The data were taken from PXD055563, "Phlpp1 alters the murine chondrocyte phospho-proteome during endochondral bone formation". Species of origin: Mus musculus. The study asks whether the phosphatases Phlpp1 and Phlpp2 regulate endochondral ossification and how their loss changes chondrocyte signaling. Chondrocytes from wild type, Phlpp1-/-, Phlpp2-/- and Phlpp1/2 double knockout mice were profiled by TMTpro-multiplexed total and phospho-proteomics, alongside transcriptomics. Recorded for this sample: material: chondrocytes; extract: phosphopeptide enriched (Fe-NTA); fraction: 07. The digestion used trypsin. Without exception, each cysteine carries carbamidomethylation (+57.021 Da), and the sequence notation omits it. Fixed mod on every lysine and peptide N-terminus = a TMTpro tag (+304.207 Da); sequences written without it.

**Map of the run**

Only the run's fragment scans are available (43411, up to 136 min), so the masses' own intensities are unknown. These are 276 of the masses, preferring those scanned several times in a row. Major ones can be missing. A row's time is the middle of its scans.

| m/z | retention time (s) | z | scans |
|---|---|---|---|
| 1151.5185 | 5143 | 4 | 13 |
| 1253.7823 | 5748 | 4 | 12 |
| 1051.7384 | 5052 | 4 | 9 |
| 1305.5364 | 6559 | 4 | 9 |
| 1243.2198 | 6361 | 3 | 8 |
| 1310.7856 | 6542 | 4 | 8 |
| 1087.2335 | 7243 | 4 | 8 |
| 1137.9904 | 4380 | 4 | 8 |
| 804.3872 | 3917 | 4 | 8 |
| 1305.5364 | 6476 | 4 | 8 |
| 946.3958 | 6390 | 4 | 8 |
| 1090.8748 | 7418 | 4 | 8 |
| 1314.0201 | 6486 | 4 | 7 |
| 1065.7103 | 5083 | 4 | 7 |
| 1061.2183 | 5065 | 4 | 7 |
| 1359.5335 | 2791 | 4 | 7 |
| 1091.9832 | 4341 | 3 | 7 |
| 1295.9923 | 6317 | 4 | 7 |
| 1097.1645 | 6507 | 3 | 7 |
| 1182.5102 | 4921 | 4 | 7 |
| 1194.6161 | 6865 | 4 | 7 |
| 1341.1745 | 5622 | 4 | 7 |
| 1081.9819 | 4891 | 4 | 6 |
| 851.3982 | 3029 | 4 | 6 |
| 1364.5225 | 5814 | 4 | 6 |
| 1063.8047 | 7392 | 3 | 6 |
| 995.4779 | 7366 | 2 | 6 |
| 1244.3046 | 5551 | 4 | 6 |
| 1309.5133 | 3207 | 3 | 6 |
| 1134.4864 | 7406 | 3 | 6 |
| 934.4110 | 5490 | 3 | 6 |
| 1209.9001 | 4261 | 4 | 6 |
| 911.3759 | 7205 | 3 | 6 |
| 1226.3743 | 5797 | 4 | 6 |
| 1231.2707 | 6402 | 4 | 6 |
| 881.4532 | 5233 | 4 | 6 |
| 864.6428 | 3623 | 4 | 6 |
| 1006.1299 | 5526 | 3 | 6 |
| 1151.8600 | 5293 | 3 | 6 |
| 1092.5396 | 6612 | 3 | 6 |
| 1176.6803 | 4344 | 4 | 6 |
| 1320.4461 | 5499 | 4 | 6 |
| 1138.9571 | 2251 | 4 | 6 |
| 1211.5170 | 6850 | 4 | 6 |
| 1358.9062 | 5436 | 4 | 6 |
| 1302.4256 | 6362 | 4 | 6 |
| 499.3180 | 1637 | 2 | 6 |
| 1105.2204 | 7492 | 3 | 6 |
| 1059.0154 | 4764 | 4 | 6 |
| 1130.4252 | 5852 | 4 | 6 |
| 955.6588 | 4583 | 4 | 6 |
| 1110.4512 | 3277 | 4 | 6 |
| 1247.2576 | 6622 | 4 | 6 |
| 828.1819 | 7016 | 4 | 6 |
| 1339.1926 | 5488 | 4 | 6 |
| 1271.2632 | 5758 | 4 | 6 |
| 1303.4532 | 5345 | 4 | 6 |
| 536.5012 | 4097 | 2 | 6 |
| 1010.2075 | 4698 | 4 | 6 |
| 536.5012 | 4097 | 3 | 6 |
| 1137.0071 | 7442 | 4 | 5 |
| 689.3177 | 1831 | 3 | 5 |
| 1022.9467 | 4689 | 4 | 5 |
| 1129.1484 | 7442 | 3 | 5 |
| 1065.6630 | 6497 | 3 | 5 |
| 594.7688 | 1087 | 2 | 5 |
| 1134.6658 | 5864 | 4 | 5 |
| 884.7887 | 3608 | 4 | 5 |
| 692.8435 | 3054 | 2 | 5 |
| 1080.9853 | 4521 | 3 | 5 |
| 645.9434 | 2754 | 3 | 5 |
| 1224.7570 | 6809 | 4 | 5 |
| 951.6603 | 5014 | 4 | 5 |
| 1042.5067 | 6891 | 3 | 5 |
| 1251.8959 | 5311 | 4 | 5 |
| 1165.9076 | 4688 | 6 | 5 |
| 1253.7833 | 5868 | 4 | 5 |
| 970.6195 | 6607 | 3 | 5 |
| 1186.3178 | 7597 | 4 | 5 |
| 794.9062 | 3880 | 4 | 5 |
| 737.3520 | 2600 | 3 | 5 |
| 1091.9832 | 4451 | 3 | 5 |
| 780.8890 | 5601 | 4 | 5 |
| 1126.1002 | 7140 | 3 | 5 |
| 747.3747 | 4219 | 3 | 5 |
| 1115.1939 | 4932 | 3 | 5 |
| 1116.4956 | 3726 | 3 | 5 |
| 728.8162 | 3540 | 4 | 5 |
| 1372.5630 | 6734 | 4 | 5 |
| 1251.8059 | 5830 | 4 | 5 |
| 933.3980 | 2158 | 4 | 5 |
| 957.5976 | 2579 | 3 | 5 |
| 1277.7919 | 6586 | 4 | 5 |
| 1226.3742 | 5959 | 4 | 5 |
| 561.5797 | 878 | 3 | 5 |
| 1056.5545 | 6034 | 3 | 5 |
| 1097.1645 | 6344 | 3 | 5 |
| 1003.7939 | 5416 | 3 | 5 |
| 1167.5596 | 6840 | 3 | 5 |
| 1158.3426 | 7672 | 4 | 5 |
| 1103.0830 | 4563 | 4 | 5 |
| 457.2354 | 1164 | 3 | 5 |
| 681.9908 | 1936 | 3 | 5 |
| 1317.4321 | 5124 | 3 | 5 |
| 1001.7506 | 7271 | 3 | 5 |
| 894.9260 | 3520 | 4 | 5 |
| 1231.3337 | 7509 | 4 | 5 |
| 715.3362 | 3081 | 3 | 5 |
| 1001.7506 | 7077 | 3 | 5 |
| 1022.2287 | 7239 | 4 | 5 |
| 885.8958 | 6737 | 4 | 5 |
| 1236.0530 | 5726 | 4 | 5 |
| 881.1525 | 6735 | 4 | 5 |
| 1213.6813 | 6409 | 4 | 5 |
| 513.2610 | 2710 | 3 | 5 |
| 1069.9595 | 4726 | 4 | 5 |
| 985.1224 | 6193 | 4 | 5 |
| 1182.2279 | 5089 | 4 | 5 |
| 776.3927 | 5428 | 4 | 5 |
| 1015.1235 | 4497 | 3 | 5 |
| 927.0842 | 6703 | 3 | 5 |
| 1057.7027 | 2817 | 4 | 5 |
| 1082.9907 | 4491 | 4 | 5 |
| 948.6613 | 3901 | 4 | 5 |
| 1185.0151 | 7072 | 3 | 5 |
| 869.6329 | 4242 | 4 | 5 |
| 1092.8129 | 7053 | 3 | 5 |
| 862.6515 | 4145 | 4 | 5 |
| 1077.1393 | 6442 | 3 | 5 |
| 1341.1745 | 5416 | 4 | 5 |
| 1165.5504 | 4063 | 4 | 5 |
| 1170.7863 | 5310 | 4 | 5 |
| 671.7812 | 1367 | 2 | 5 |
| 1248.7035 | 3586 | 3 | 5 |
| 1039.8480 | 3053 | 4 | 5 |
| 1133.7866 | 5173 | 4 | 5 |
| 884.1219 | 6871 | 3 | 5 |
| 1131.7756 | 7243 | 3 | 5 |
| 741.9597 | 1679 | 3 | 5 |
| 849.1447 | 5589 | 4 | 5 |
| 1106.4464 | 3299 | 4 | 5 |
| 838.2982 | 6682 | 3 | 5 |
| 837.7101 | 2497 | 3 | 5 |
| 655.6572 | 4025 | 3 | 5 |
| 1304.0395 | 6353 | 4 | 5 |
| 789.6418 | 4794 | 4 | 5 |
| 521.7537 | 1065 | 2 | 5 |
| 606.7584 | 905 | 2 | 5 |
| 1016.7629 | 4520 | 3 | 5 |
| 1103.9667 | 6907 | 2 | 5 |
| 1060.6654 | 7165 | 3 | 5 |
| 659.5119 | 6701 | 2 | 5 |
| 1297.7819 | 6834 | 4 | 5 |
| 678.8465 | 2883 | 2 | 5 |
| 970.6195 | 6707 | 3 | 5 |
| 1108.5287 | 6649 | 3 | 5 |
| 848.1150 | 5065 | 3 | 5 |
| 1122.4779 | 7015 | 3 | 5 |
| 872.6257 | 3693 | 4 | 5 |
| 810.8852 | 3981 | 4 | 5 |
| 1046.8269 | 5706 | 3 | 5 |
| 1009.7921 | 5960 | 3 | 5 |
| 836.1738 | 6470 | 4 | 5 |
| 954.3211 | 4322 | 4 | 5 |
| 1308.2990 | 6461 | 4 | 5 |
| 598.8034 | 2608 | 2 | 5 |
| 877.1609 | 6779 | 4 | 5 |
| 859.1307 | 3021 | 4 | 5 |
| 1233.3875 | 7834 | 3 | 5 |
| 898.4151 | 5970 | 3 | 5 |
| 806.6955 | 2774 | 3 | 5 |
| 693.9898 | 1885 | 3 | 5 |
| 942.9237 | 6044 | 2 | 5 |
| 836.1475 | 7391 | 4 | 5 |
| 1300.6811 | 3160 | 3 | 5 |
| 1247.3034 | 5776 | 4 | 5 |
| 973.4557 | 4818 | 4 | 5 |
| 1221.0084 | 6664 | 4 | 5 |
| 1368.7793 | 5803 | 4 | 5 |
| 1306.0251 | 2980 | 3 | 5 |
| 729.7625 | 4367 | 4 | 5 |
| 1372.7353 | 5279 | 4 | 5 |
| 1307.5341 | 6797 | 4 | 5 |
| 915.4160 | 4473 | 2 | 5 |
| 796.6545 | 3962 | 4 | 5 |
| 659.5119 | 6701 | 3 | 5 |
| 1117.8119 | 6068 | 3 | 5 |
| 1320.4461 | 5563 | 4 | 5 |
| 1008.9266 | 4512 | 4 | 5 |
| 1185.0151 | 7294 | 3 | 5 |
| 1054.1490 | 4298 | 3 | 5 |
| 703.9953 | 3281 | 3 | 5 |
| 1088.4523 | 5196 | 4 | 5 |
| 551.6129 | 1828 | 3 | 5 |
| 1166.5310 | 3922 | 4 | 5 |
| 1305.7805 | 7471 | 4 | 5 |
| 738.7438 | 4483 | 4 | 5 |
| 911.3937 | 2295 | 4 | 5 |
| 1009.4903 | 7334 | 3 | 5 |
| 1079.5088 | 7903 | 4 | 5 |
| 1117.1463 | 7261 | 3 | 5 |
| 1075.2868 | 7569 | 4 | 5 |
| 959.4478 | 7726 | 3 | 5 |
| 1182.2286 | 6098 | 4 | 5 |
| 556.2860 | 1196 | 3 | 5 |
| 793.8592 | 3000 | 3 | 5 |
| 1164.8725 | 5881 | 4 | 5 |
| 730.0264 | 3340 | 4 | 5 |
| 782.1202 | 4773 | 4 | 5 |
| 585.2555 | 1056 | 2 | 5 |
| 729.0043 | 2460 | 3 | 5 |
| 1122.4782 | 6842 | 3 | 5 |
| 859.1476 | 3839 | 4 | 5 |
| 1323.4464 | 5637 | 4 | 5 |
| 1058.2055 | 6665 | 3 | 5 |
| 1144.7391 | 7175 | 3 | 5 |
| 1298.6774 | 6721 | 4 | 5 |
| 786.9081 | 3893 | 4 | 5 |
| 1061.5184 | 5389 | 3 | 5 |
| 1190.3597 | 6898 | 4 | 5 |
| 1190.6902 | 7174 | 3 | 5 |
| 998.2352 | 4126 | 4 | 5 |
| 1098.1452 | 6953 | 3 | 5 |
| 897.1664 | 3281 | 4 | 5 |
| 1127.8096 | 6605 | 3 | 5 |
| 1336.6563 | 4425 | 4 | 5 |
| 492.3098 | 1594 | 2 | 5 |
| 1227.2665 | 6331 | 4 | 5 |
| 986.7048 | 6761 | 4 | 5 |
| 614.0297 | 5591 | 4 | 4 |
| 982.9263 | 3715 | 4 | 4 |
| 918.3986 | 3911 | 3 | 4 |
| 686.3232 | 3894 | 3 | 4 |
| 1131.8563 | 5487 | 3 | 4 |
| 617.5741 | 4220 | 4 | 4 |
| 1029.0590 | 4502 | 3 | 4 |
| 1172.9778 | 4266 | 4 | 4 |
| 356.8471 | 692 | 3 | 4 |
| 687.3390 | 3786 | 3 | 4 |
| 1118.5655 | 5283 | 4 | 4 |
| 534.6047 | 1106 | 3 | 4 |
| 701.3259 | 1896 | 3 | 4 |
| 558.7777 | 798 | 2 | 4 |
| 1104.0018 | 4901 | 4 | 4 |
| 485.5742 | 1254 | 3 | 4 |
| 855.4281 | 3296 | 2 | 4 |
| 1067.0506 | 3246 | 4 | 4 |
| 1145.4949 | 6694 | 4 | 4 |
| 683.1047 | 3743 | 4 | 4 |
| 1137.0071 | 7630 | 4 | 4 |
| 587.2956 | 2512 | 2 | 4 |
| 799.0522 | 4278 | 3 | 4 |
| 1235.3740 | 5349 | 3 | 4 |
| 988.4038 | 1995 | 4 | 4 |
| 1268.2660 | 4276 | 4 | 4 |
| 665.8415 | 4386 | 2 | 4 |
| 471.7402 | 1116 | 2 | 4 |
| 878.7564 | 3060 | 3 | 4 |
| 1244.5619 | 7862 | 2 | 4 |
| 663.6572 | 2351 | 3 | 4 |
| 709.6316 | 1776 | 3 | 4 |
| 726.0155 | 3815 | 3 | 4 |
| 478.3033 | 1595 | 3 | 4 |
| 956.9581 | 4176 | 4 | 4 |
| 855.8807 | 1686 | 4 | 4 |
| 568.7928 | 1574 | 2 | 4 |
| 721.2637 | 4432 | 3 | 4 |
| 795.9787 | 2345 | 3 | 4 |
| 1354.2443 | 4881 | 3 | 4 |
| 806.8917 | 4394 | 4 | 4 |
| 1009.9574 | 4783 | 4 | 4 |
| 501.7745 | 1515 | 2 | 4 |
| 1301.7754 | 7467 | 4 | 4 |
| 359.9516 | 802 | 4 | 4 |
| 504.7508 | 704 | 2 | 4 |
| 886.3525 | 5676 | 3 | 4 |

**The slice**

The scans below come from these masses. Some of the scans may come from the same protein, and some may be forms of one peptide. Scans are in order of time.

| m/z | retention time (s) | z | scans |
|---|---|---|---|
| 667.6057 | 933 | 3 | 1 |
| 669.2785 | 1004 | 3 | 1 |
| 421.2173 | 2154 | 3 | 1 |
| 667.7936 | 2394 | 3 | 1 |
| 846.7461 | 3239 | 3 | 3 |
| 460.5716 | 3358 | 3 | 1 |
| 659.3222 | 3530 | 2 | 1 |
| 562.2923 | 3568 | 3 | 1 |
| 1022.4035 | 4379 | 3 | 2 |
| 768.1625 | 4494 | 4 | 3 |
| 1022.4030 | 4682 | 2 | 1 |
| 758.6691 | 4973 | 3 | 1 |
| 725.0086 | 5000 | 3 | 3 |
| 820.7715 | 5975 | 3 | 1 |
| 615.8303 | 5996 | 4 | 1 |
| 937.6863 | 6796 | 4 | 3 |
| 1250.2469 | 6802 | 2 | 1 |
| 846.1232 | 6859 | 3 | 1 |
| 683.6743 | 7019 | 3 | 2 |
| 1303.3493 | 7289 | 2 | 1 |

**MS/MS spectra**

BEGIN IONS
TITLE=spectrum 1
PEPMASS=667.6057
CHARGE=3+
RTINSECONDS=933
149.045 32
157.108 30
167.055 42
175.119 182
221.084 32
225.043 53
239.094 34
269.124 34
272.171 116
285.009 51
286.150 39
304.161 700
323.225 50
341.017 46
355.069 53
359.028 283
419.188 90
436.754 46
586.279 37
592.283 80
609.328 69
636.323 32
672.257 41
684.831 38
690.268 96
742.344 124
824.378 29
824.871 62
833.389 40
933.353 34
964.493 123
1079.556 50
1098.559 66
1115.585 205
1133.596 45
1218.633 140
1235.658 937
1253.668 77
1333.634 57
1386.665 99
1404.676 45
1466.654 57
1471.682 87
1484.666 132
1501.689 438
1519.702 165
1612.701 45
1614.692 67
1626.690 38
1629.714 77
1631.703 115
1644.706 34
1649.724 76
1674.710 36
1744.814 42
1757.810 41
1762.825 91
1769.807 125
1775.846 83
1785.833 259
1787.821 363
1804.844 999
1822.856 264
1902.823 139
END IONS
Candidate peptides:
  RAS[Phospho]RDQDSS[Phospho]DDER | 0.50
  RAS[Phospho]RDQDS[Phospho]SDDER | 0.50
The doubt is over which residue is modified.
From: DDB1- and CUL4-associated factor 8 (Dcaf8, Q8N7N5)
Interpreted peaks (first sequence): 175.119: y1, 304.161: y2, 419.188: y3, 1098.559: b6, 157.108: y1-H2O, 286.150: y2-H2O, 690.268: y6-H3PO4, 933.353: y8-H3PO4, 436.754: b5-H3PO4++, 1115.585: b7-H3PO4, 1484.666: b10-H3PO4

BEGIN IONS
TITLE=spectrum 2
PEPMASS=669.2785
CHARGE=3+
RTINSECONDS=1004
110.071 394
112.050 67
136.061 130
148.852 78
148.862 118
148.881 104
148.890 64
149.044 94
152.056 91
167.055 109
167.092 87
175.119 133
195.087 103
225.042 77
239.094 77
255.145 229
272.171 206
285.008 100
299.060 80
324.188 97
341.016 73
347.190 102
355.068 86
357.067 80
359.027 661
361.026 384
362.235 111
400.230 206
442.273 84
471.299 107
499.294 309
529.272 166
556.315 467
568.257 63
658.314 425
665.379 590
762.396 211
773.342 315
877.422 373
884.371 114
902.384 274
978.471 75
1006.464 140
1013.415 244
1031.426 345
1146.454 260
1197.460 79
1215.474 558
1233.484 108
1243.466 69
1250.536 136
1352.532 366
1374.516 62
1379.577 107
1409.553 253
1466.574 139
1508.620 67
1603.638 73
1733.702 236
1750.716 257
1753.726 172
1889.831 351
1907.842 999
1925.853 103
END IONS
Candidate peptides:
  GHGHS[Phospho]DEEDEEQPR | 0.99
From: DDB1- and CUL4-associated factor 8 (Dcaf8, Q8N7N5)
Interpreted peaks: 175.119: y1, 272.171: y2, 400.230: y3, 529.272: y4, 658.314: y5, 773.342: y6, 902.384: y7, 1031.426: y8, 1146.454: y9, 362.235: b1, 499.294: b2, 556.315: b3, 347.190: b4++, 1233.484: b8, 255.145: y2-NH3, 884.371: y7-H2O, 1013.415: y8-H2O, 1352.532: y11-H3PO4, 1409.553: y12-H3PO4, 762.396: b5-H3PO4, 877.422: b6-H3PO4, 1006.464: b7-H3PO4, 1215.474: b8-H2O, 568.257: b8-H3PO4++, 1250.536: b9-H3PO4, 1379.577: b10-H3PO4, 1508.620: b11-H3PO4, 471.299: a2, 167.092: internal HG-CO, 195.087: internal HG, 110.071: immonium H

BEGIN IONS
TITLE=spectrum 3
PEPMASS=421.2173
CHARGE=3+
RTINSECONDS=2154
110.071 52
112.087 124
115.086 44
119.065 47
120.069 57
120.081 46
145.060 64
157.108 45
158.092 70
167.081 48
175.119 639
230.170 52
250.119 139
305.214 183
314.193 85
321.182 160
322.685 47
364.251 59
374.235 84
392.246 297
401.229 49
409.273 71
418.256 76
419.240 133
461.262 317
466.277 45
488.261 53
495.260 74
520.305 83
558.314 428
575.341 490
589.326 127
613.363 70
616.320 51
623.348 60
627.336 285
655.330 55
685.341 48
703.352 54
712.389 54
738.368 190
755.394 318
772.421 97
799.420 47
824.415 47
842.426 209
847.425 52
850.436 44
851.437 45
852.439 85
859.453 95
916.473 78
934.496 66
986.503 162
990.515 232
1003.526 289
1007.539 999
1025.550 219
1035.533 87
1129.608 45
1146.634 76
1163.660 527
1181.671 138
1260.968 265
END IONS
Candidate peptides:
  SQS[Phospho]PFRR | 0.99
From: Ribosome biogenesis protein BOP1 (Bop1, P97452)
Interpreted peaks: 175.119: y1, 575.341: y4, 392.246: b1, 520.305: b2, 157.108: y1-H2O, 158.092: y1-NH3, 314.193: y2-NH3, 461.262: y3-NH3, 558.314: y4-NH3, 322.685: y5-H3PO4++, 772.421: y6-H3PO4, 589.326: b3-H3PO4, 364.251: a1, 401.229: internal PFR, 112.087: immonium R-NH3, 120.081: immonium F, 305.214: cleaved tag

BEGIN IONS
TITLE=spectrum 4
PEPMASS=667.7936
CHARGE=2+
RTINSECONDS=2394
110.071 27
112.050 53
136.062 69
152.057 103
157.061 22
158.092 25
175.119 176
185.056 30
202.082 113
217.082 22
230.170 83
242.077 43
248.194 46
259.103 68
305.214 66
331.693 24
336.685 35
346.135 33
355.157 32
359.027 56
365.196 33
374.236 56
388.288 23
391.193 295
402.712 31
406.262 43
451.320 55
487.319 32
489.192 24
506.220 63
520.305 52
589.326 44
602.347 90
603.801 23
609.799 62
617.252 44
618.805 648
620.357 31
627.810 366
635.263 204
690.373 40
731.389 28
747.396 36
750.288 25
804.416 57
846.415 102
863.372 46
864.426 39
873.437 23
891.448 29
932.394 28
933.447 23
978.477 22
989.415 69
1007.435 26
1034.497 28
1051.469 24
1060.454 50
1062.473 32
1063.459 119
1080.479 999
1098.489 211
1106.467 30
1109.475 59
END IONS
Candidate peptides:
  S[Phospho]LDEDSER | 0.99
From: FYVE, RhoGEF and PH domain-containing protein 6 (Fgd6, Q69ZL1)
Interpreted peaks: 175.119: y1, 391.193: y3, 506.220: y4, 635.263: y5, 750.288: y6, 863.372: y7, 158.092: y1-NH3, 489.192: y4-NH3, 617.252: y5-H2O, 487.319: b2-H3PO4, 602.347: b3-H3PO4, 731.389: b4-H3PO4, 846.415: b5-H3PO4, 933.447: b6-H3PO4, 618.805: parent-H3PO4++, 305.214: cleaved tag

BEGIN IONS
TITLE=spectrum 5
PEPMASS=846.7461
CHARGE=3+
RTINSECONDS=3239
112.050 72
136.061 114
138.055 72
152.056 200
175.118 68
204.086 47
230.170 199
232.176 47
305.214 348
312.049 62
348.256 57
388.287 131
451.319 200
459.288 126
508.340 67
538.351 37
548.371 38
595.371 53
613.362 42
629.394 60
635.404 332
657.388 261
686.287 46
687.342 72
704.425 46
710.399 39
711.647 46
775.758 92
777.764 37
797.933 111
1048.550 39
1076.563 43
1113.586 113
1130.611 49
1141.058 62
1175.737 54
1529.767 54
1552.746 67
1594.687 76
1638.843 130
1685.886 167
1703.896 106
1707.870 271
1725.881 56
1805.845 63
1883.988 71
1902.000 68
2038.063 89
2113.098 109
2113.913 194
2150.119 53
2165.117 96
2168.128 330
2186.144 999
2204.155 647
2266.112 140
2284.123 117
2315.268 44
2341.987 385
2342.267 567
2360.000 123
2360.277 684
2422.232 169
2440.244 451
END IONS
Candidate peptides:
  PGPTPSGTNVGSS[Phospho]GRS[Phospho]PSK | 0.45
  PGPTPSGTNVGS[Phospho]SGRS[Phospho]PSK | 0.30
  PGPTPS[Phospho]GTNVGSSGRS[Phospho]PSK | 0.05
  PGPTPSGTNVGS[Phospho]S[Phospho]GRSPSK | 0.05
The doubt is over which residue is modified.
From: Protein transport protein Sec61 subunit beta (Sec61b, Q9CQS8)
Interpreted peaks (first sequence): 451.319: y1, 538.351: y2, 635.404: y3, 459.288: b2, 657.388: b4, 1113.586: b9, 704.425: y4-H3PO4, 1638.843: b15-H3PO4, 1805.845: b16-H3PO4, 629.394: a4, 305.214: cleaved tag

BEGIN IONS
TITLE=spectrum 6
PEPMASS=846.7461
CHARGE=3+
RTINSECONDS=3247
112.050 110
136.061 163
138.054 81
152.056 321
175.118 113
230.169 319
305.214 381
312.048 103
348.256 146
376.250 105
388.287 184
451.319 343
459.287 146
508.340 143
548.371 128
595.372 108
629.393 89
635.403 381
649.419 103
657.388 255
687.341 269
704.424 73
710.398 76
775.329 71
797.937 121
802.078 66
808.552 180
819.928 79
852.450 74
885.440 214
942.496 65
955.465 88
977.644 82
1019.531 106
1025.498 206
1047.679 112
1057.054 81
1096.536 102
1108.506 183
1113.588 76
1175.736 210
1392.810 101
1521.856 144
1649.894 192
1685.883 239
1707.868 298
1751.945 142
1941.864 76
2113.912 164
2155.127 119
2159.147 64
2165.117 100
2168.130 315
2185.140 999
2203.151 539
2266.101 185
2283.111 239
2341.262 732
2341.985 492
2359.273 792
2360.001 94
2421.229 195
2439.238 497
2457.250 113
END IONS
Candidate peptides:
  PGPTPSGTNVGSS[Phospho]GRS[Phospho]PSK | 0.50
  PGPTPSGTNVGS[Phospho]SGRS[Phospho]PSK | 0.30
  PGPTPS[Phospho]GTNVGSSGRS[Phospho]PSK | 0.05
The doubt is over which residue is modified.
From: Protein transport protein Sec61 subunit beta (Sec61b, Q9CQS8)
Interpreted peaks (first sequence): 451.319: y1, 635.403: y3, 459.287: b2, 657.388: b4, 1113.588: b9, 704.424: y4-H3PO4, 819.928: b15-H3PO4++, 629.393: a4, 305.214: cleaved tag

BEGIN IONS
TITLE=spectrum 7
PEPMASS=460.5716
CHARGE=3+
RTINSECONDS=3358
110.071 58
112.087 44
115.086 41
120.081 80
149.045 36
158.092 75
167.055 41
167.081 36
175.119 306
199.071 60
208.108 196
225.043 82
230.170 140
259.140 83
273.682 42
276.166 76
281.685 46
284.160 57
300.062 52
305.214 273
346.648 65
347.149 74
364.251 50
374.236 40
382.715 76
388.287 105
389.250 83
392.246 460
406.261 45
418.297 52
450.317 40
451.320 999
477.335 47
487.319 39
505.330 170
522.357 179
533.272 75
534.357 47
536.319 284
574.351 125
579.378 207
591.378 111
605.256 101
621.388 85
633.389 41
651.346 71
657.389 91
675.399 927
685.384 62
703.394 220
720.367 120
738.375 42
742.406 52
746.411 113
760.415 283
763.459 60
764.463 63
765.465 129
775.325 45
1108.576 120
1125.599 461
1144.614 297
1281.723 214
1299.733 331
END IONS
Candidate peptides:
  TRS[Phospho]DFLTR | 0.95
From: Isoform 2 of Unconventional myosin-IXa (Myo9a, Q8C170-2) (or a close relative)
Interpreted peaks: 175.119: y1, 276.166: y2, 389.250: y3, 536.319: y4, 651.346: y5, 406.261: b1, 281.685: b2++, 158.092: y1-NH3, 259.140: y2-NH3, 720.367: y6-H3PO4, 746.411: b4-H3PO4, 112.087: immonium R-NH3, 120.081: immonium F, 305.214: cleaved tag

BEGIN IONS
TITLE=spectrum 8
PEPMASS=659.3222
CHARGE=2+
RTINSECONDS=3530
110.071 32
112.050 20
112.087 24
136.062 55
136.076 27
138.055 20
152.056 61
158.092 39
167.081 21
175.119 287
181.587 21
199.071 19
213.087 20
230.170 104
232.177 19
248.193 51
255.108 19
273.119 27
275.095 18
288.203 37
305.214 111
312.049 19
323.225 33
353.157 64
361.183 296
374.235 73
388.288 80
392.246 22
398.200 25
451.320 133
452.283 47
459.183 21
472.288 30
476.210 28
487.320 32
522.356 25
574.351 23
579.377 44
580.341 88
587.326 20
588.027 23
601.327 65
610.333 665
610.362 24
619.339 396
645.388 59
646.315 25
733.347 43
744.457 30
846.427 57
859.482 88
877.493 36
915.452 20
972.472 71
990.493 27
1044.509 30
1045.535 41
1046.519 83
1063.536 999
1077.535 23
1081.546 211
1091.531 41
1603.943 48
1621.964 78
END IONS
Candidate peptides:
  S[Phospho]LSAVDADR | 0.99
From: FYVE, RhoGEF and PH domain-containing protein 6 (Fgd6, Q69ZL1)
Interpreted peaks: 175.119: y1, 361.183: y3, 476.210: y4, 646.315: y6, 733.347: y7, 846.427: y8, 158.092: y1-NH3, 273.119: y2-NH3, 459.183: y4-NH3, 487.320: b2-H3PO4, 574.351: b3-H3PO4, 645.388: b4-H3PO4, 744.457: b5-H3PO4, 859.482: b6-H3PO4, 610.333: parent-H3PO4++, 112.087: immonium R-NH3, 305.214: cleaved tag

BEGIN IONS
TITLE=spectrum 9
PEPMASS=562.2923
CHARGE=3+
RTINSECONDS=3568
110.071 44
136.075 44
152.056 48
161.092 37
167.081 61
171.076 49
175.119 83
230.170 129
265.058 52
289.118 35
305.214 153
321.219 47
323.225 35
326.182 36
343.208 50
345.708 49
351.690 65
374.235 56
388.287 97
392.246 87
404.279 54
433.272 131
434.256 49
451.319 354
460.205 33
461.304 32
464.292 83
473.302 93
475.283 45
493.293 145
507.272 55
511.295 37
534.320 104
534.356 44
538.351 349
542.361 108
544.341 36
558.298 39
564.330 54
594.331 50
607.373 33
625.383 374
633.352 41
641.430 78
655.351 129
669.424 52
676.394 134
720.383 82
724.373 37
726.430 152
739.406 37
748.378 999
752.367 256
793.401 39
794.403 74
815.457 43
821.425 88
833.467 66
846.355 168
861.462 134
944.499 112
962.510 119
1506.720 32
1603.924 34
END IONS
Candidate peptides:
  STAS[Phospho]DLTSSK | 0.99
From: Pleckstrin homology domain-containing family M member 2 (Plekhm2, Q80TQ5)
Interpreted peaks: 451.319: y1, 538.351: y2, 625.383: y3, 726.430: y4, 392.246: b1, 493.293: b2, 564.330: b3, 846.355: b5, 607.373: y3-H2O, 475.283: b2-H2O, 633.352: b4-H3PO4, 748.378: b5-H3PO4, 861.462: b6-H3PO4, 962.510: b7-H3PO4, 305.214: cleaved tag

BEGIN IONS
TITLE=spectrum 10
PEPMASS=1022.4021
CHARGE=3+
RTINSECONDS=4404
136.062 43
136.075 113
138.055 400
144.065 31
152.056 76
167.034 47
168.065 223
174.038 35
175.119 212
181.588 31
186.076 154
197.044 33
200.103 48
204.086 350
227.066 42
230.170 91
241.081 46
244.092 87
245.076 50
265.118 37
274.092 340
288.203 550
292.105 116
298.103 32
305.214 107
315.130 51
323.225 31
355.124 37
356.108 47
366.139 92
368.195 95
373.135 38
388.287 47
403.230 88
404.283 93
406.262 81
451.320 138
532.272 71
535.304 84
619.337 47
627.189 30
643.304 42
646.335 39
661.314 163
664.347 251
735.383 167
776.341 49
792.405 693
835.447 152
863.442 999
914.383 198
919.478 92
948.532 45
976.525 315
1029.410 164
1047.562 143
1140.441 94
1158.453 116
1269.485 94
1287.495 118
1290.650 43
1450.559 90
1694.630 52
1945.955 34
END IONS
Candidate peptides:
  TEEAGALAQDEYEEDS[Phospho]S[Phospho]DEEDIR | 0.40
  TEEAGALAQDEY[Phospho]EEDS[Phospho]SDEEDIR | 0.35
  TEEAGALAQDEY[Phospho]EEDSS[Phospho]DEEDIR | 0.20
The doubt is over which residue is modified.
From: Ribosome biogenesis protein BOP1 (Bop1, P97452)
Interpreted peaks (first sequence): 175.119: y1, 288.203: y2, 403.230: y3, 532.272: y4, 661.314: y5, 776.341: y6, 406.262: b1, 535.304: b2, 664.347: b3, 735.383: b4, 792.405: b5, 863.442: b6, 976.525: b7, 1047.562: b8, 1290.650: b10, 643.304: y5-H2O, 646.335: b3-H2O, 835.447: a6, 948.532: a7, 200.103: internal AQ, 227.066: internal DE-H2O, 244.092: internal QD, 245.076: internal DE, 315.130: internal AQD, 355.124: internal QDE-H2O, 373.135: internal QDE, 136.075: immonium Y, 305.214: cleaved tag

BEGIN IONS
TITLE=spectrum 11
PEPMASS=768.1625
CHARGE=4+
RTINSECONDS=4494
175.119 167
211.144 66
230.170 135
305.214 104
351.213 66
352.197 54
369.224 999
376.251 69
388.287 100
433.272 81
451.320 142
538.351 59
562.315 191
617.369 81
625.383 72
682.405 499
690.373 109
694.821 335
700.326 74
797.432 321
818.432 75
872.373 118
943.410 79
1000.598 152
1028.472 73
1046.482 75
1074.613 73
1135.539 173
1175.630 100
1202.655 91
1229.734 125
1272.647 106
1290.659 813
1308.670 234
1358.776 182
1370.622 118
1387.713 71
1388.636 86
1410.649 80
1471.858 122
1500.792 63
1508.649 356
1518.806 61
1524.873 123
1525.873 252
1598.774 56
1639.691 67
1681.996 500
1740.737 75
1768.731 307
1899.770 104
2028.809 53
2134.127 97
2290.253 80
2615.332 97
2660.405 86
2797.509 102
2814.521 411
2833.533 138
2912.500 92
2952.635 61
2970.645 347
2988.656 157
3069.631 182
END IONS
Candidate peptides:
  SRS[Phospho]TTELNDPLIEKN[Deamidated]GSSK | 0.90
From: LIM domain only 7 (Lmo7, E9PYF4)
Interpreted peaks: 451.320: y1, 538.351: y2, 625.383: y3, 682.405: y4, 797.432: y5, 1229.734: y6, 1358.776: y7, 1471.858: y8, 1681.996: y10, 1046.482: b6, 1388.636: b9, 694.821: b9++, 1598.774: b11, 617.369: b3-H3PO4, 1028.472: b6-H2O, 1175.630: b8-H3PO4, 1290.659: b9-H3PO4, 1370.622: b9-H2O, 1387.713: b10-H3PO4, 1500.792: b11-H3PO4, 2290.253: b15-H3PO4, 3069.631: parent, 1000.598: internal PLIEKN[Deamidated], 305.214: cleaved tag

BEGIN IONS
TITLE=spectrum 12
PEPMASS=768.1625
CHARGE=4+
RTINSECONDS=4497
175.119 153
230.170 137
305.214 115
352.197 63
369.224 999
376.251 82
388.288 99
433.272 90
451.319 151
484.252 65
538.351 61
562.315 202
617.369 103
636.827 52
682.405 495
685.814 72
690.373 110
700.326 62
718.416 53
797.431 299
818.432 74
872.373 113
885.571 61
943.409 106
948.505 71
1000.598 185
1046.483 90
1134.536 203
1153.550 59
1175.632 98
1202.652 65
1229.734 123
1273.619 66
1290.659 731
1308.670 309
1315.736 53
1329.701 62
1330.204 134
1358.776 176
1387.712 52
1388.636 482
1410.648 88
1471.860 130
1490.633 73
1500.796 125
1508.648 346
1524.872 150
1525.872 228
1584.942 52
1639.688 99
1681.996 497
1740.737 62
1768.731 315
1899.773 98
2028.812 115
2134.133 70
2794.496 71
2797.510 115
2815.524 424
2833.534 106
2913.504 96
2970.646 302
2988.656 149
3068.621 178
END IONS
The same precursor as scan 11 and at about the same time. Recurring here: that scan's y1, y2, y4, y5, y6, y7, y8 and y10.
Candidate peptides:
  SRS[Phospho]TTELNDPLIEKN[Deamidated]GSSK | 0.90
From: LIM domain only 7 (Lmo7, E9PYF4)
Interpreted peaks: 451.319: y1, 538.351: y2, 682.405: y4, 797.431: y5, 1229.734: y6, 1358.776: y7, 1471.860: y8, 1584.942: y9, 1681.996: y10, 1046.483: b6, 1273.619: b8, 1388.636: b9, 617.369: b3-H3PO4, 948.505: b6-H3PO4, 1175.632: b8-H3PO4, 1290.659: b9-H3PO4, 685.814: b9-H2O++, 1387.712: b10-H3PO4, 1500.796: b11-H3PO4, 885.571: internal PLIEK, 1000.598: internal PLIEKN[Deamidated], 305.214: cleaved tag

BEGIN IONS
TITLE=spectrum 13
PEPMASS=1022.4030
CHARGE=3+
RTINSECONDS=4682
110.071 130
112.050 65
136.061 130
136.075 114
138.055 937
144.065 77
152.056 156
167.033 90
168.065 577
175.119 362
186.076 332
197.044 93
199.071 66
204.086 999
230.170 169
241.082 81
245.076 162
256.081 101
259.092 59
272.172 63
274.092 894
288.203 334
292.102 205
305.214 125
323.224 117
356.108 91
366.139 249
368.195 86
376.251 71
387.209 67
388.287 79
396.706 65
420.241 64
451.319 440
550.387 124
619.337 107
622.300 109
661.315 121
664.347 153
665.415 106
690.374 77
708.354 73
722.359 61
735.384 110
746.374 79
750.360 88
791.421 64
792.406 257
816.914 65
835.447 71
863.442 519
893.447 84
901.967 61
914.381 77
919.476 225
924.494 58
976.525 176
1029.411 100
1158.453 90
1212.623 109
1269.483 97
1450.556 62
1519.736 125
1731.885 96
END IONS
Candidate peptides:
  TEEAGALAQDEYEEDS[Phospho]S[Phospho]DEEDIR | 0.60
  TEEAGALAQDEY[Phospho]EEDS[Phospho]SDEEDIR | 0.20
  TEEAGALAQDEY[Phospho]EEDSS[Phospho]DEEDIR | 0.10
The doubt is over which residue is modified.
From: Ribosome biogenesis protein BOP1 (Bop1, P97452)
Interpreted peaks (first sequence): 175.119: y1, 288.203: y2, 661.315: y5, 664.347: b3, 735.384: b4, 792.406: b5, 863.442: b6, 976.525: b7, 835.447: a6, 136.075: immonium Y, 305.214: cleaved tag

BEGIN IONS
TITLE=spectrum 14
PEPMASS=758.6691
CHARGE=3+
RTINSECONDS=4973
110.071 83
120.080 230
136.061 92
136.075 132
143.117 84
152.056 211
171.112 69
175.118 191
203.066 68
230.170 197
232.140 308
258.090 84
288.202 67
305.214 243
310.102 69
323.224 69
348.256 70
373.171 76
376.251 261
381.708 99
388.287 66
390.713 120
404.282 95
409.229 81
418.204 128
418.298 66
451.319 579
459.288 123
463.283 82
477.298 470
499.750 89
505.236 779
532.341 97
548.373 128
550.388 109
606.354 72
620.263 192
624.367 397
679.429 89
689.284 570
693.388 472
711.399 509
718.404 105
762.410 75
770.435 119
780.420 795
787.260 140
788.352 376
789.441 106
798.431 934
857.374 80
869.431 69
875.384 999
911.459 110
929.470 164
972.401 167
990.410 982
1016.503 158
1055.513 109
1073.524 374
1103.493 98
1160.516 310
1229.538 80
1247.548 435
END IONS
Candidate peptides:
  ATFSSMSGLDSVS[Phospho]DSGEGR | 0.99
From: LIM domain only 7 (Lmo7, E9PYF4)
Interpreted peaks: 175.118: y1, 232.140: y2, 418.204: y4, 505.236: y5, 620.263: y6, 787.260: y7, 376.251: b1, 477.298: b2, 624.367: b3, 711.399: b4, 798.431: b5, 929.470: b6, 1016.503: b7, 1073.524: b8, 689.284: y7-H3PO4, 788.352: y8-H3PO4, 875.384: y9-H3PO4, 990.410: y10-H3PO4, 1103.493: y11-H3PO4, 1160.516: y12-H3PO4, 1247.548: y13-H3PO4, 459.288: b2-H2O, 606.354: b3-H2O, 693.388: b4-H2O, 780.420: b5-H2O, 911.459: b6-H2O, 1055.513: b8-H2O, 348.256: a1, 770.435: a5, 143.117: internal GL-CO, 171.112: internal GL, 203.066: internal DS, 373.171: internal SGLD, 120.080: immonium F, 305.214: cleaved tag

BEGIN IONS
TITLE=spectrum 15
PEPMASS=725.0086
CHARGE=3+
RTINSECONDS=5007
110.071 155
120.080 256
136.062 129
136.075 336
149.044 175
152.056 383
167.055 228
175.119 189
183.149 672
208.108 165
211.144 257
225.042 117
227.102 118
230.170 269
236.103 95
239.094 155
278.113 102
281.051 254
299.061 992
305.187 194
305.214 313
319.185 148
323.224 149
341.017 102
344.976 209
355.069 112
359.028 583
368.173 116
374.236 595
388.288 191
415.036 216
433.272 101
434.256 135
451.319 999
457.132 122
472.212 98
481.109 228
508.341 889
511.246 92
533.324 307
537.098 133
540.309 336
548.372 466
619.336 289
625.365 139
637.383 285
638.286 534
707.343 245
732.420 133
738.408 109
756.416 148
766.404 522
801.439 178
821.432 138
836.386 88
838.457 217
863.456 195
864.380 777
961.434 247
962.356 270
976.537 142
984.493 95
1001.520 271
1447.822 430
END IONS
Candidate peptides:
  S[Phospho]PS[Phospho]PEPIYNSEGK | 0.99
From: Splicing factor 1 (Sf1, Q64213)
Interpreted peaks: 451.319: y1, 508.341: y2, 637.383: y3, 838.457: y5, 1001.520: y6, 472.212: b1, 962.356: b5, 821.432: y5-NH3, 984.493: y6-NH3, 638.286: b3-H3PO4, 864.380: b5-H3PO4, 961.434: b6-H3PO4, 136.075: immonium Y, 305.214: cleaved tag

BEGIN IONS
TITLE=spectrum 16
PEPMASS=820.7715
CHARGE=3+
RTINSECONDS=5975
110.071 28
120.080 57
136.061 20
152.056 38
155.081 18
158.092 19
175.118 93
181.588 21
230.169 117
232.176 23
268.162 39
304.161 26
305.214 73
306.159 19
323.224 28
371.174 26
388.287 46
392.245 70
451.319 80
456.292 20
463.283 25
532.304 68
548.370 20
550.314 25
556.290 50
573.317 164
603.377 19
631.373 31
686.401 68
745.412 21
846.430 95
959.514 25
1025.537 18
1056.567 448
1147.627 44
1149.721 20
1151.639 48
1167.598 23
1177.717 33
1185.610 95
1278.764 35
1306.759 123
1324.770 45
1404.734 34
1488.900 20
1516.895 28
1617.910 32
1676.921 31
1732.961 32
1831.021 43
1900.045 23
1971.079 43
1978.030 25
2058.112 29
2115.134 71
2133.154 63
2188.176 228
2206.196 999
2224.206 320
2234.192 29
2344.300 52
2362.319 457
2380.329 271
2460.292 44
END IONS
Candidate peptides:
  SAS[Phospho]VNKEPICLPGIMR | 0.99
From: LIM domain only 7 (Lmo7, E9PYF4)
Interpreted peaks: 175.118: y1, 306.159: y2, 573.317: y5, 686.401: y6, 846.430: y7, 959.514: y8, 1056.567: y9, 1185.610: y10, 1617.910: y11, 1831.021: y13, 392.245: b1, 463.283: b2, 1404.734: b7, 158.092: y1-NH3, 556.290: y5-NH3, 1167.598: y10-H2O, 1900.045: y14-H3PO4, 1971.079: y15-H3PO4, 532.304: b3-H3PO4, 631.373: b4-H3PO4, 745.412: b5-H3PO4, 1177.717: b6-H3PO4, 1306.759: b7-H3PO4, 1516.895: b9-H3PO4, 1676.921: b10-H3PO4, 2460.292: parent, 371.174: internal PIC, 305.214: cleaved tag

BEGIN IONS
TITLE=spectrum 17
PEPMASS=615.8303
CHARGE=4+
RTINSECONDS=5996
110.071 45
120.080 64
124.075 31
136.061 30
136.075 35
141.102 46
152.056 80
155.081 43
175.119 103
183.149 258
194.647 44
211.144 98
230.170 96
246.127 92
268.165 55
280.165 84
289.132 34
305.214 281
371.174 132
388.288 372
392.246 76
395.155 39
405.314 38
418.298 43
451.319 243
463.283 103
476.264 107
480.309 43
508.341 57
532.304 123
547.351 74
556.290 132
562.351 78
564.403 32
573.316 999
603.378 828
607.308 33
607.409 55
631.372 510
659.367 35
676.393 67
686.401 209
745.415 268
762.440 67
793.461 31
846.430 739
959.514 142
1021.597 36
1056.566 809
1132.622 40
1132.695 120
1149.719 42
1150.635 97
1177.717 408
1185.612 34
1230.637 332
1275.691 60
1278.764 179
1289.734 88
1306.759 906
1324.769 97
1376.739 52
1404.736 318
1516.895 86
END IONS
Same neutral mass as scan 16, at another charge and at about the same time. Shared peaks include scan 16's b7, y1, y5, y6, y7, y8, y9 and y10.
Candidate peptides:
  SAS[Phospho]VNKEPICLPGIMR | 0.99
From: LIM domain only 7 (Lmo7, E9PYF4)
Interpreted peaks: 175.119: y1, 476.264: y4, 573.316: y5, 686.401: y6, 846.430: y7, 959.514: y8, 1056.566: y9, 1185.612: y10, 392.246: b1, 463.283: b2, 1275.691: b6, 1404.736: b7, 289.132: y2-NH3, 556.290: y5-NH3, 532.304: b3-H3PO4, 631.372: b4-H3PO4, 745.415: b5-H3PO4, 1177.717: b6-H3PO4, 1306.759: b7-H3PO4, 1516.895: b9-H3PO4, 1376.739: a7, 155.081: internal PG, 183.149: internal PI-CO, 211.144: internal PI, 268.165: internal LPG, 371.174: internal PIC, 547.351: internal NK, 562.351: internal KE, 676.393: internal NKE, 305.214: cleaved tag

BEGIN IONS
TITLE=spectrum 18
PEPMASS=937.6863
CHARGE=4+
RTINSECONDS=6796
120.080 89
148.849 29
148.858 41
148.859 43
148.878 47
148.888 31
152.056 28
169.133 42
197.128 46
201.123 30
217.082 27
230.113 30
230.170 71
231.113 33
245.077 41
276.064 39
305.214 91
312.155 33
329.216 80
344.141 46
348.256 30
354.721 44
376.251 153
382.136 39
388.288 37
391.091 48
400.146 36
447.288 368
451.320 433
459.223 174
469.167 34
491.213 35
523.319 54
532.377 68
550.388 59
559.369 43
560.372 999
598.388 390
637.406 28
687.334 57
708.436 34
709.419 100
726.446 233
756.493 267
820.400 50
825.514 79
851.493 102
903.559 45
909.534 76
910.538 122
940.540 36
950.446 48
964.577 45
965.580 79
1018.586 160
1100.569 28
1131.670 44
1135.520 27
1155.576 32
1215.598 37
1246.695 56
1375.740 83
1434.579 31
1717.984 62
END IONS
Candidate peptides:
  AAIPVFDLDESS[Phospho]QDSSEQTQDCDVQFK | 0.25
  AAIPVFDLDESSQDS[Phospho]SEQTQDCDVQFK | 0.20
  AAIPVFDLDES[Phospho]SQDSSEQTQDCDVQFK | 0.20
  AAIPVFDLDESSQDSS[Phospho]EQTQDCDVQFK | 0.20
The doubt is over which residue is modified.
From: ATPase family AAA domain-containing protein 5 (Atad5, Q4QY64)
Interpreted peaks (first sequence): 451.320: y1, 598.388: y2, 726.446: y3, 825.514: y4, 940.540: y5, 1100.569: y6, 1215.598: y7, 376.251: b1, 447.288: b2, 560.372: b3, 756.493: b5, 903.559: b6, 1018.586: b7, 1131.670: b8, 1246.695: b9, 1375.740: b10, 708.436: y3-H2O, 709.419: y3-NH3, 348.256: a1, 532.377: a3, 169.133: internal PV-CO, 197.128: internal PV, 217.082: internal ES, 230.113: internal QT, 245.077: internal DE, 276.064: internal DC, 391.091: internal DCD, 459.223: internal PVFD, 491.213: internal FDLD, 687.334: internal PVFDLD, 120.080: immonium F, 305.214: cleaved tag

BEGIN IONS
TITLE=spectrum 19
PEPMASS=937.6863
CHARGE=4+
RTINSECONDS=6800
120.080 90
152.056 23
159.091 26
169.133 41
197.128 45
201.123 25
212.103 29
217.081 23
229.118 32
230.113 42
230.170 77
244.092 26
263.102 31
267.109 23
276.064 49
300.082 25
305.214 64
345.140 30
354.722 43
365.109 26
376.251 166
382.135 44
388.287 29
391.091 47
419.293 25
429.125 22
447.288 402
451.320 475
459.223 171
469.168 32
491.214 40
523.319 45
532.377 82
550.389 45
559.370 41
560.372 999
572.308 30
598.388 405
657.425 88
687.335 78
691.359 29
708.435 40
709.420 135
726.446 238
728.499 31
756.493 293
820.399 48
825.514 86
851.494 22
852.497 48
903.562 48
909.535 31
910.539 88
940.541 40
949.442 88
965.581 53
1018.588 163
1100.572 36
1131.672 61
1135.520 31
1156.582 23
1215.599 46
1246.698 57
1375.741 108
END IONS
Candidate peptides:
  AAIPVFDLDESS[Phospho]QDSSEQTQDCDVQFK | 0.25
  AAIPVFDLDESSQDS[Phospho]SEQTQDCDVQFK | 0.20
  AAIPVFDLDES[Phospho]SQDSSEQTQDCDVQFK | 0.20
  AAIPVFDLDESSQDSS[Phospho]EQTQDCDVQFK | 0.20
The doubt is over which residue is modified.
From: ATPase family AAA domain-containing protein 5 (Atad5, Q4QY64)
Interpreted peaks (first sequence): 451.320: y1, 598.388: y2, 726.446: y3, 825.514: y4, 940.541: y5, 1100.572: y6, 1215.599: y7, 376.251: b1, 447.288: b2, 560.372: b3, 657.425: b4, 756.493: b5, 903.562: b6, 1018.588: b7, 1131.672: b8, 1246.698: b9, 1375.741: b10, 708.435: y3-H2O, 709.420: y3-NH3, 419.293: a2, 532.377: a3, 728.499: a5, 169.133: internal PV-CO, 197.128: internal PV, 201.123: internal DL-CO, 212.103: internal QT-H2O, 217.081: internal ES, 229.118: internal DL, 230.113: internal QT, 244.092: internal QD, 263.102: internal FD, 276.064: internal DC, 345.140: internal SEQ, 391.091: internal DCD, 459.223: internal PVFD, 491.214: internal FDLD, 572.308: internal PVFDL, 687.335: internal PVFDLD, 120.080: immonium F, 305.214: cleaved tag

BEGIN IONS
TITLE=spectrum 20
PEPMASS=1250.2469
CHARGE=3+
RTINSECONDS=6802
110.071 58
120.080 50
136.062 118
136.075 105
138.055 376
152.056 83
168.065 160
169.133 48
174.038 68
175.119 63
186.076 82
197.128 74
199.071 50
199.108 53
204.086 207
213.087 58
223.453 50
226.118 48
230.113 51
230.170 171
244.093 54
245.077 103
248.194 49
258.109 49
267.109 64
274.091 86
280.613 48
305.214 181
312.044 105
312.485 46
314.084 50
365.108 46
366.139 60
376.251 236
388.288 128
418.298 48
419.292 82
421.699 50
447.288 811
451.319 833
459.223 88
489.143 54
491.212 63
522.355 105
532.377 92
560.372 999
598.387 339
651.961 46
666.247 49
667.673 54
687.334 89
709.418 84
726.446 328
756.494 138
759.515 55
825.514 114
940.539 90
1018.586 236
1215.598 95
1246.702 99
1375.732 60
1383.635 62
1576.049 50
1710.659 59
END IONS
Candidate peptides:
  AAIPVFDLDES[Phospho]SQDSSEQTQDCDVQFK as its M+1 isotope | 0.25
  AAIPVFDLDESS[Phospho]QDSSEQTQDCDVQFK as its M+1 isotope | 0.20
  AAIPVFDLDESSQDS[Phospho]SEQTQDCDVQFK as its M+1 isotope | 0.20
  AAIPVFDLDESSQDSS[Phospho]EQTQDCDVQFK as its M+1 isotope | 0.20
The doubt is over which residue is modified.
From: ATPase family AAA domain-containing protein 5 (Atad5, Q4QY64)
Interpreted peaks (first sequence): 451.319: y1, 598.387: y2, 726.446: y3, 825.514: y4, 940.539: y5, 1215.598: y7, 376.251: b1, 447.288: b2, 560.372: b3, 756.494: b5, 1018.586: b7, 1246.702: b9, 1375.732: b10, 709.418: y3-NH3, 419.292: a2, 532.377: a3, 169.133: internal PV-CO, 197.128: internal PV, 230.113: internal QT, 244.093: internal QD, 245.077: internal DE, 258.109: internal EQ, 459.223: internal PVFD, 491.212: internal FDLD, 687.334: internal PVFDLD, 120.080: immonium F, 305.214: cleaved tag

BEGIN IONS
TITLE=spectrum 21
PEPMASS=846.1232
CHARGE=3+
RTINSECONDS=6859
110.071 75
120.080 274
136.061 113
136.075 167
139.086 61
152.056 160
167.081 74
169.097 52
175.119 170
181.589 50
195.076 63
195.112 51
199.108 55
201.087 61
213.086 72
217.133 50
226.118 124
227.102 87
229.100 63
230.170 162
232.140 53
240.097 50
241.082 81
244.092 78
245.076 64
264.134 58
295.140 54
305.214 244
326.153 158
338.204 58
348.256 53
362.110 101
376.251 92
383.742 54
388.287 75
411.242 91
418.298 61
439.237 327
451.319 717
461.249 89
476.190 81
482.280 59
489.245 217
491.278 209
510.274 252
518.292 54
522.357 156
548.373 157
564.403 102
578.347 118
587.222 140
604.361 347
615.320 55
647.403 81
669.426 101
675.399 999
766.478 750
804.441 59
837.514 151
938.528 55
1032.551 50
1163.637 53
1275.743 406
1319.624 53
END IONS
Candidate peptides:
  ADLAPPS[Phospho]PQPPMLAPFAK | 0.99
From: Transcription initiation factor TFIID subunit 3 (Taf3, Q5HZG4)
Interpreted peaks: 451.319: y1, 522.357: y2, 669.426: y3, 766.478: y4, 383.742: y4++, 837.514: y5, 1275.743: y9, 376.251: b1, 491.278: b2, 604.361: b3, 675.399: b4, 938.528: b7-H3PO4, 1163.637: b9-H3PO4, 348.256: a1, 647.403: a4, 169.097: internal AP, 195.112: internal PP, 226.118: internal PQ, 229.100: internal PM, 326.153: internal PPM, 362.110: internal PPS[Phospho], 439.237: internal PPML, 510.274: internal PPMLA, 587.222: internal PPS[Phospho]PQ, 120.080: immonium F, 305.214: cleaved tag

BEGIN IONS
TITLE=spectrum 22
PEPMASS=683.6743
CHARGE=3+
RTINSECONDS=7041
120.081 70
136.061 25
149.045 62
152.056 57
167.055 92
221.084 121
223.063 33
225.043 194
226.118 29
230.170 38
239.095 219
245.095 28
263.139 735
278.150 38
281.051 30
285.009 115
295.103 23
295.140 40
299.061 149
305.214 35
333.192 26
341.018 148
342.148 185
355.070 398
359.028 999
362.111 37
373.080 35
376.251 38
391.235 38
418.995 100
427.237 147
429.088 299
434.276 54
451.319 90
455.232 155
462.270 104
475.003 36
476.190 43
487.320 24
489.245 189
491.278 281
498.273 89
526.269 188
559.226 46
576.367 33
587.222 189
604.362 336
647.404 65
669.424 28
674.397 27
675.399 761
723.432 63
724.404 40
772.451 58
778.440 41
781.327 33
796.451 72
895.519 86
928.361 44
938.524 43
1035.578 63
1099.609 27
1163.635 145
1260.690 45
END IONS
Against scan 21, the neutral mass is about 487.35 Da lighter. Recurring here: that scan's b1, b2, b3 and b4.
Candidate peptides:
  ADLAPPS[Phospho]PQPPM[Oxidation]LAPF | 0.95
From: Transcription initiation factor TFIID subunit 3 (Taf3, Q5HZG4)
Interpreted peaks: 263.139: y2, 376.251: b1, 491.278: b2, 604.362: b3, 675.399: b4, 772.451: b5, 724.404: y7-CH4SO, 938.524: b7-H3PO4, 1035.578: b8-H3PO4, 1163.635: b9-H3PO4, 1260.690: b10-H3PO4, 576.367: a3, 647.404: a4, 342.148: internal PPM[Oxidation], 362.111: internal PPS[Phospho], 455.232: internal PPM[Oxidation]L, 526.269: internal PPM[Oxidation]LA, 587.222: internal PPS[Phospho]PQ, 120.081: immonium F, 305.214: cleaved tag

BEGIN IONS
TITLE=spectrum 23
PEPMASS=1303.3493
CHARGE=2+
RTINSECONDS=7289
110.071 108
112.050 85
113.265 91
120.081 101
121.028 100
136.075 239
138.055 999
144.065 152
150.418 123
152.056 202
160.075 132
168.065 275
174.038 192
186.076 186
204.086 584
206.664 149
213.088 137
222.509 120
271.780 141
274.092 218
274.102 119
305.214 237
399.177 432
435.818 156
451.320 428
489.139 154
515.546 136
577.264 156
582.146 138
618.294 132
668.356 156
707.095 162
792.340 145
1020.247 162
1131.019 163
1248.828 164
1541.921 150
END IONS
Candidate peptides: no reliable match

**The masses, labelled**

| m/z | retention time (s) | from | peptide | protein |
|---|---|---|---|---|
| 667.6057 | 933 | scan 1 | RAS[Phospho]RDQDSS[Phospho]DDER (site uncertain) | Dcaf8 |
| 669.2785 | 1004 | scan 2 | GHGHS[Phospho]DEEDEEQPR | Dcaf8 |
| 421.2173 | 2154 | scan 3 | SQS[Phospho]PFRR | Bop1 |
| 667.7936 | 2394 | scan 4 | S[Phospho]LDEDSER | Fgd6 |
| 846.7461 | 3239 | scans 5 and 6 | PGPTPSGTNVGSS[Phospho]GRS[Phospho]PSK (site uncertain) | Sec61b |
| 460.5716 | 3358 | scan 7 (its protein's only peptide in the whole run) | TRS[Phospho]DFLTR | Myo9a (or a close relative) (rests on one peptide) |
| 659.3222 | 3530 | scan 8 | S[Phospho]LSAVDADR | Fgd6 |
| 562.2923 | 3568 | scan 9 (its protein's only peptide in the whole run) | STAS[Phospho]DLTSSK | Plekhm2 (rests on one peptide) |
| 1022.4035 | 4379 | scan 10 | TEEAGALAQDEYEEDS[Phospho]S[Phospho]DEEDIR (site uncertain) | Bop1 |
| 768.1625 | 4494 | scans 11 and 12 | SRS[Phospho]TTELNDPLIEKN[Deamidated]GSSK | Lmo7 |
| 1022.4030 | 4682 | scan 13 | TEEAGALAQDEYEEDS[Phospho]S[Phospho]DEEDIR (site uncertain) | Bop1 |
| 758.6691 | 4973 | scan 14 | ATFSSMSGLDSVS[Phospho]DSGEGR | Lmo7 |
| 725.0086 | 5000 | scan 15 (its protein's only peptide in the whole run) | S[Phospho]PS[Phospho]PEPIYNSEGK | Sf1 (rests on one peptide) |
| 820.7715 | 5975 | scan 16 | SAS[Phospho]VNKEPICLPGIMR | Lmo7 |
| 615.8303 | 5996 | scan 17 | SAS[Phospho]VNKEPICLPGIMR | Lmo7 |
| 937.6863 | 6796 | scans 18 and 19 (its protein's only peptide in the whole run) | AAIPVFDLDESS[Phospho]QDSSEQTQDCDVQFK (site uncertain) | Atad5 (rests on one peptide) |
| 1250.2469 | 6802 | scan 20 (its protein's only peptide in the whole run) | AAIPVFDLDES[Phospho]SQDSSEQTQDCDVQFK as its M+1 isotope (site uncertain) | Atad5 (rests on one peptide) |
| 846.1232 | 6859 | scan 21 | ADLAPPS[Phospho]PQPPMLAPFAK | Taf3 |
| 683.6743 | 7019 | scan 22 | ADLAPPS[Phospho]PQPPM[Oxidation]LAPF | Taf3 |
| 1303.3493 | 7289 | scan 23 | unknown | - |

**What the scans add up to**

- Scans 1 and 2: 2 peptides of DDB1- and CUL4-associated factor 8 (Dcaf8, Q8N7N5). These scans cover residues 96-109 and 116-128 of its 591 residues.
- Scans 3, 10 and 13: 2 peptides of Ribosome biogenesis protein BOP1 (Bop1, P97452). These scans cover residues 97-119 and 557-563 of its 732 residues.
- Scans 4 and 8: 2 peptides of FYVE, RhoGEF and PH domain-containing protein 6 (Fgd6, Q69ZL1). These scans cover residues 583-591 and 1167-1174 of its 1399 residues.
- Scans 11, 12, 14, 16 and 17: 3 peptides of LIM domain only 7 (Lmo7, E9PYF4). These scans cover residues 1000-1018, 1444-1462 and 1514-1529 of its 1699 residues.
- Scans 21 and 22: 2 peptides of Transcription initiation factor TFIID subunit 3 (Taf3, Q5HZG4). These scans cover residues 237-254 of its 932 residues.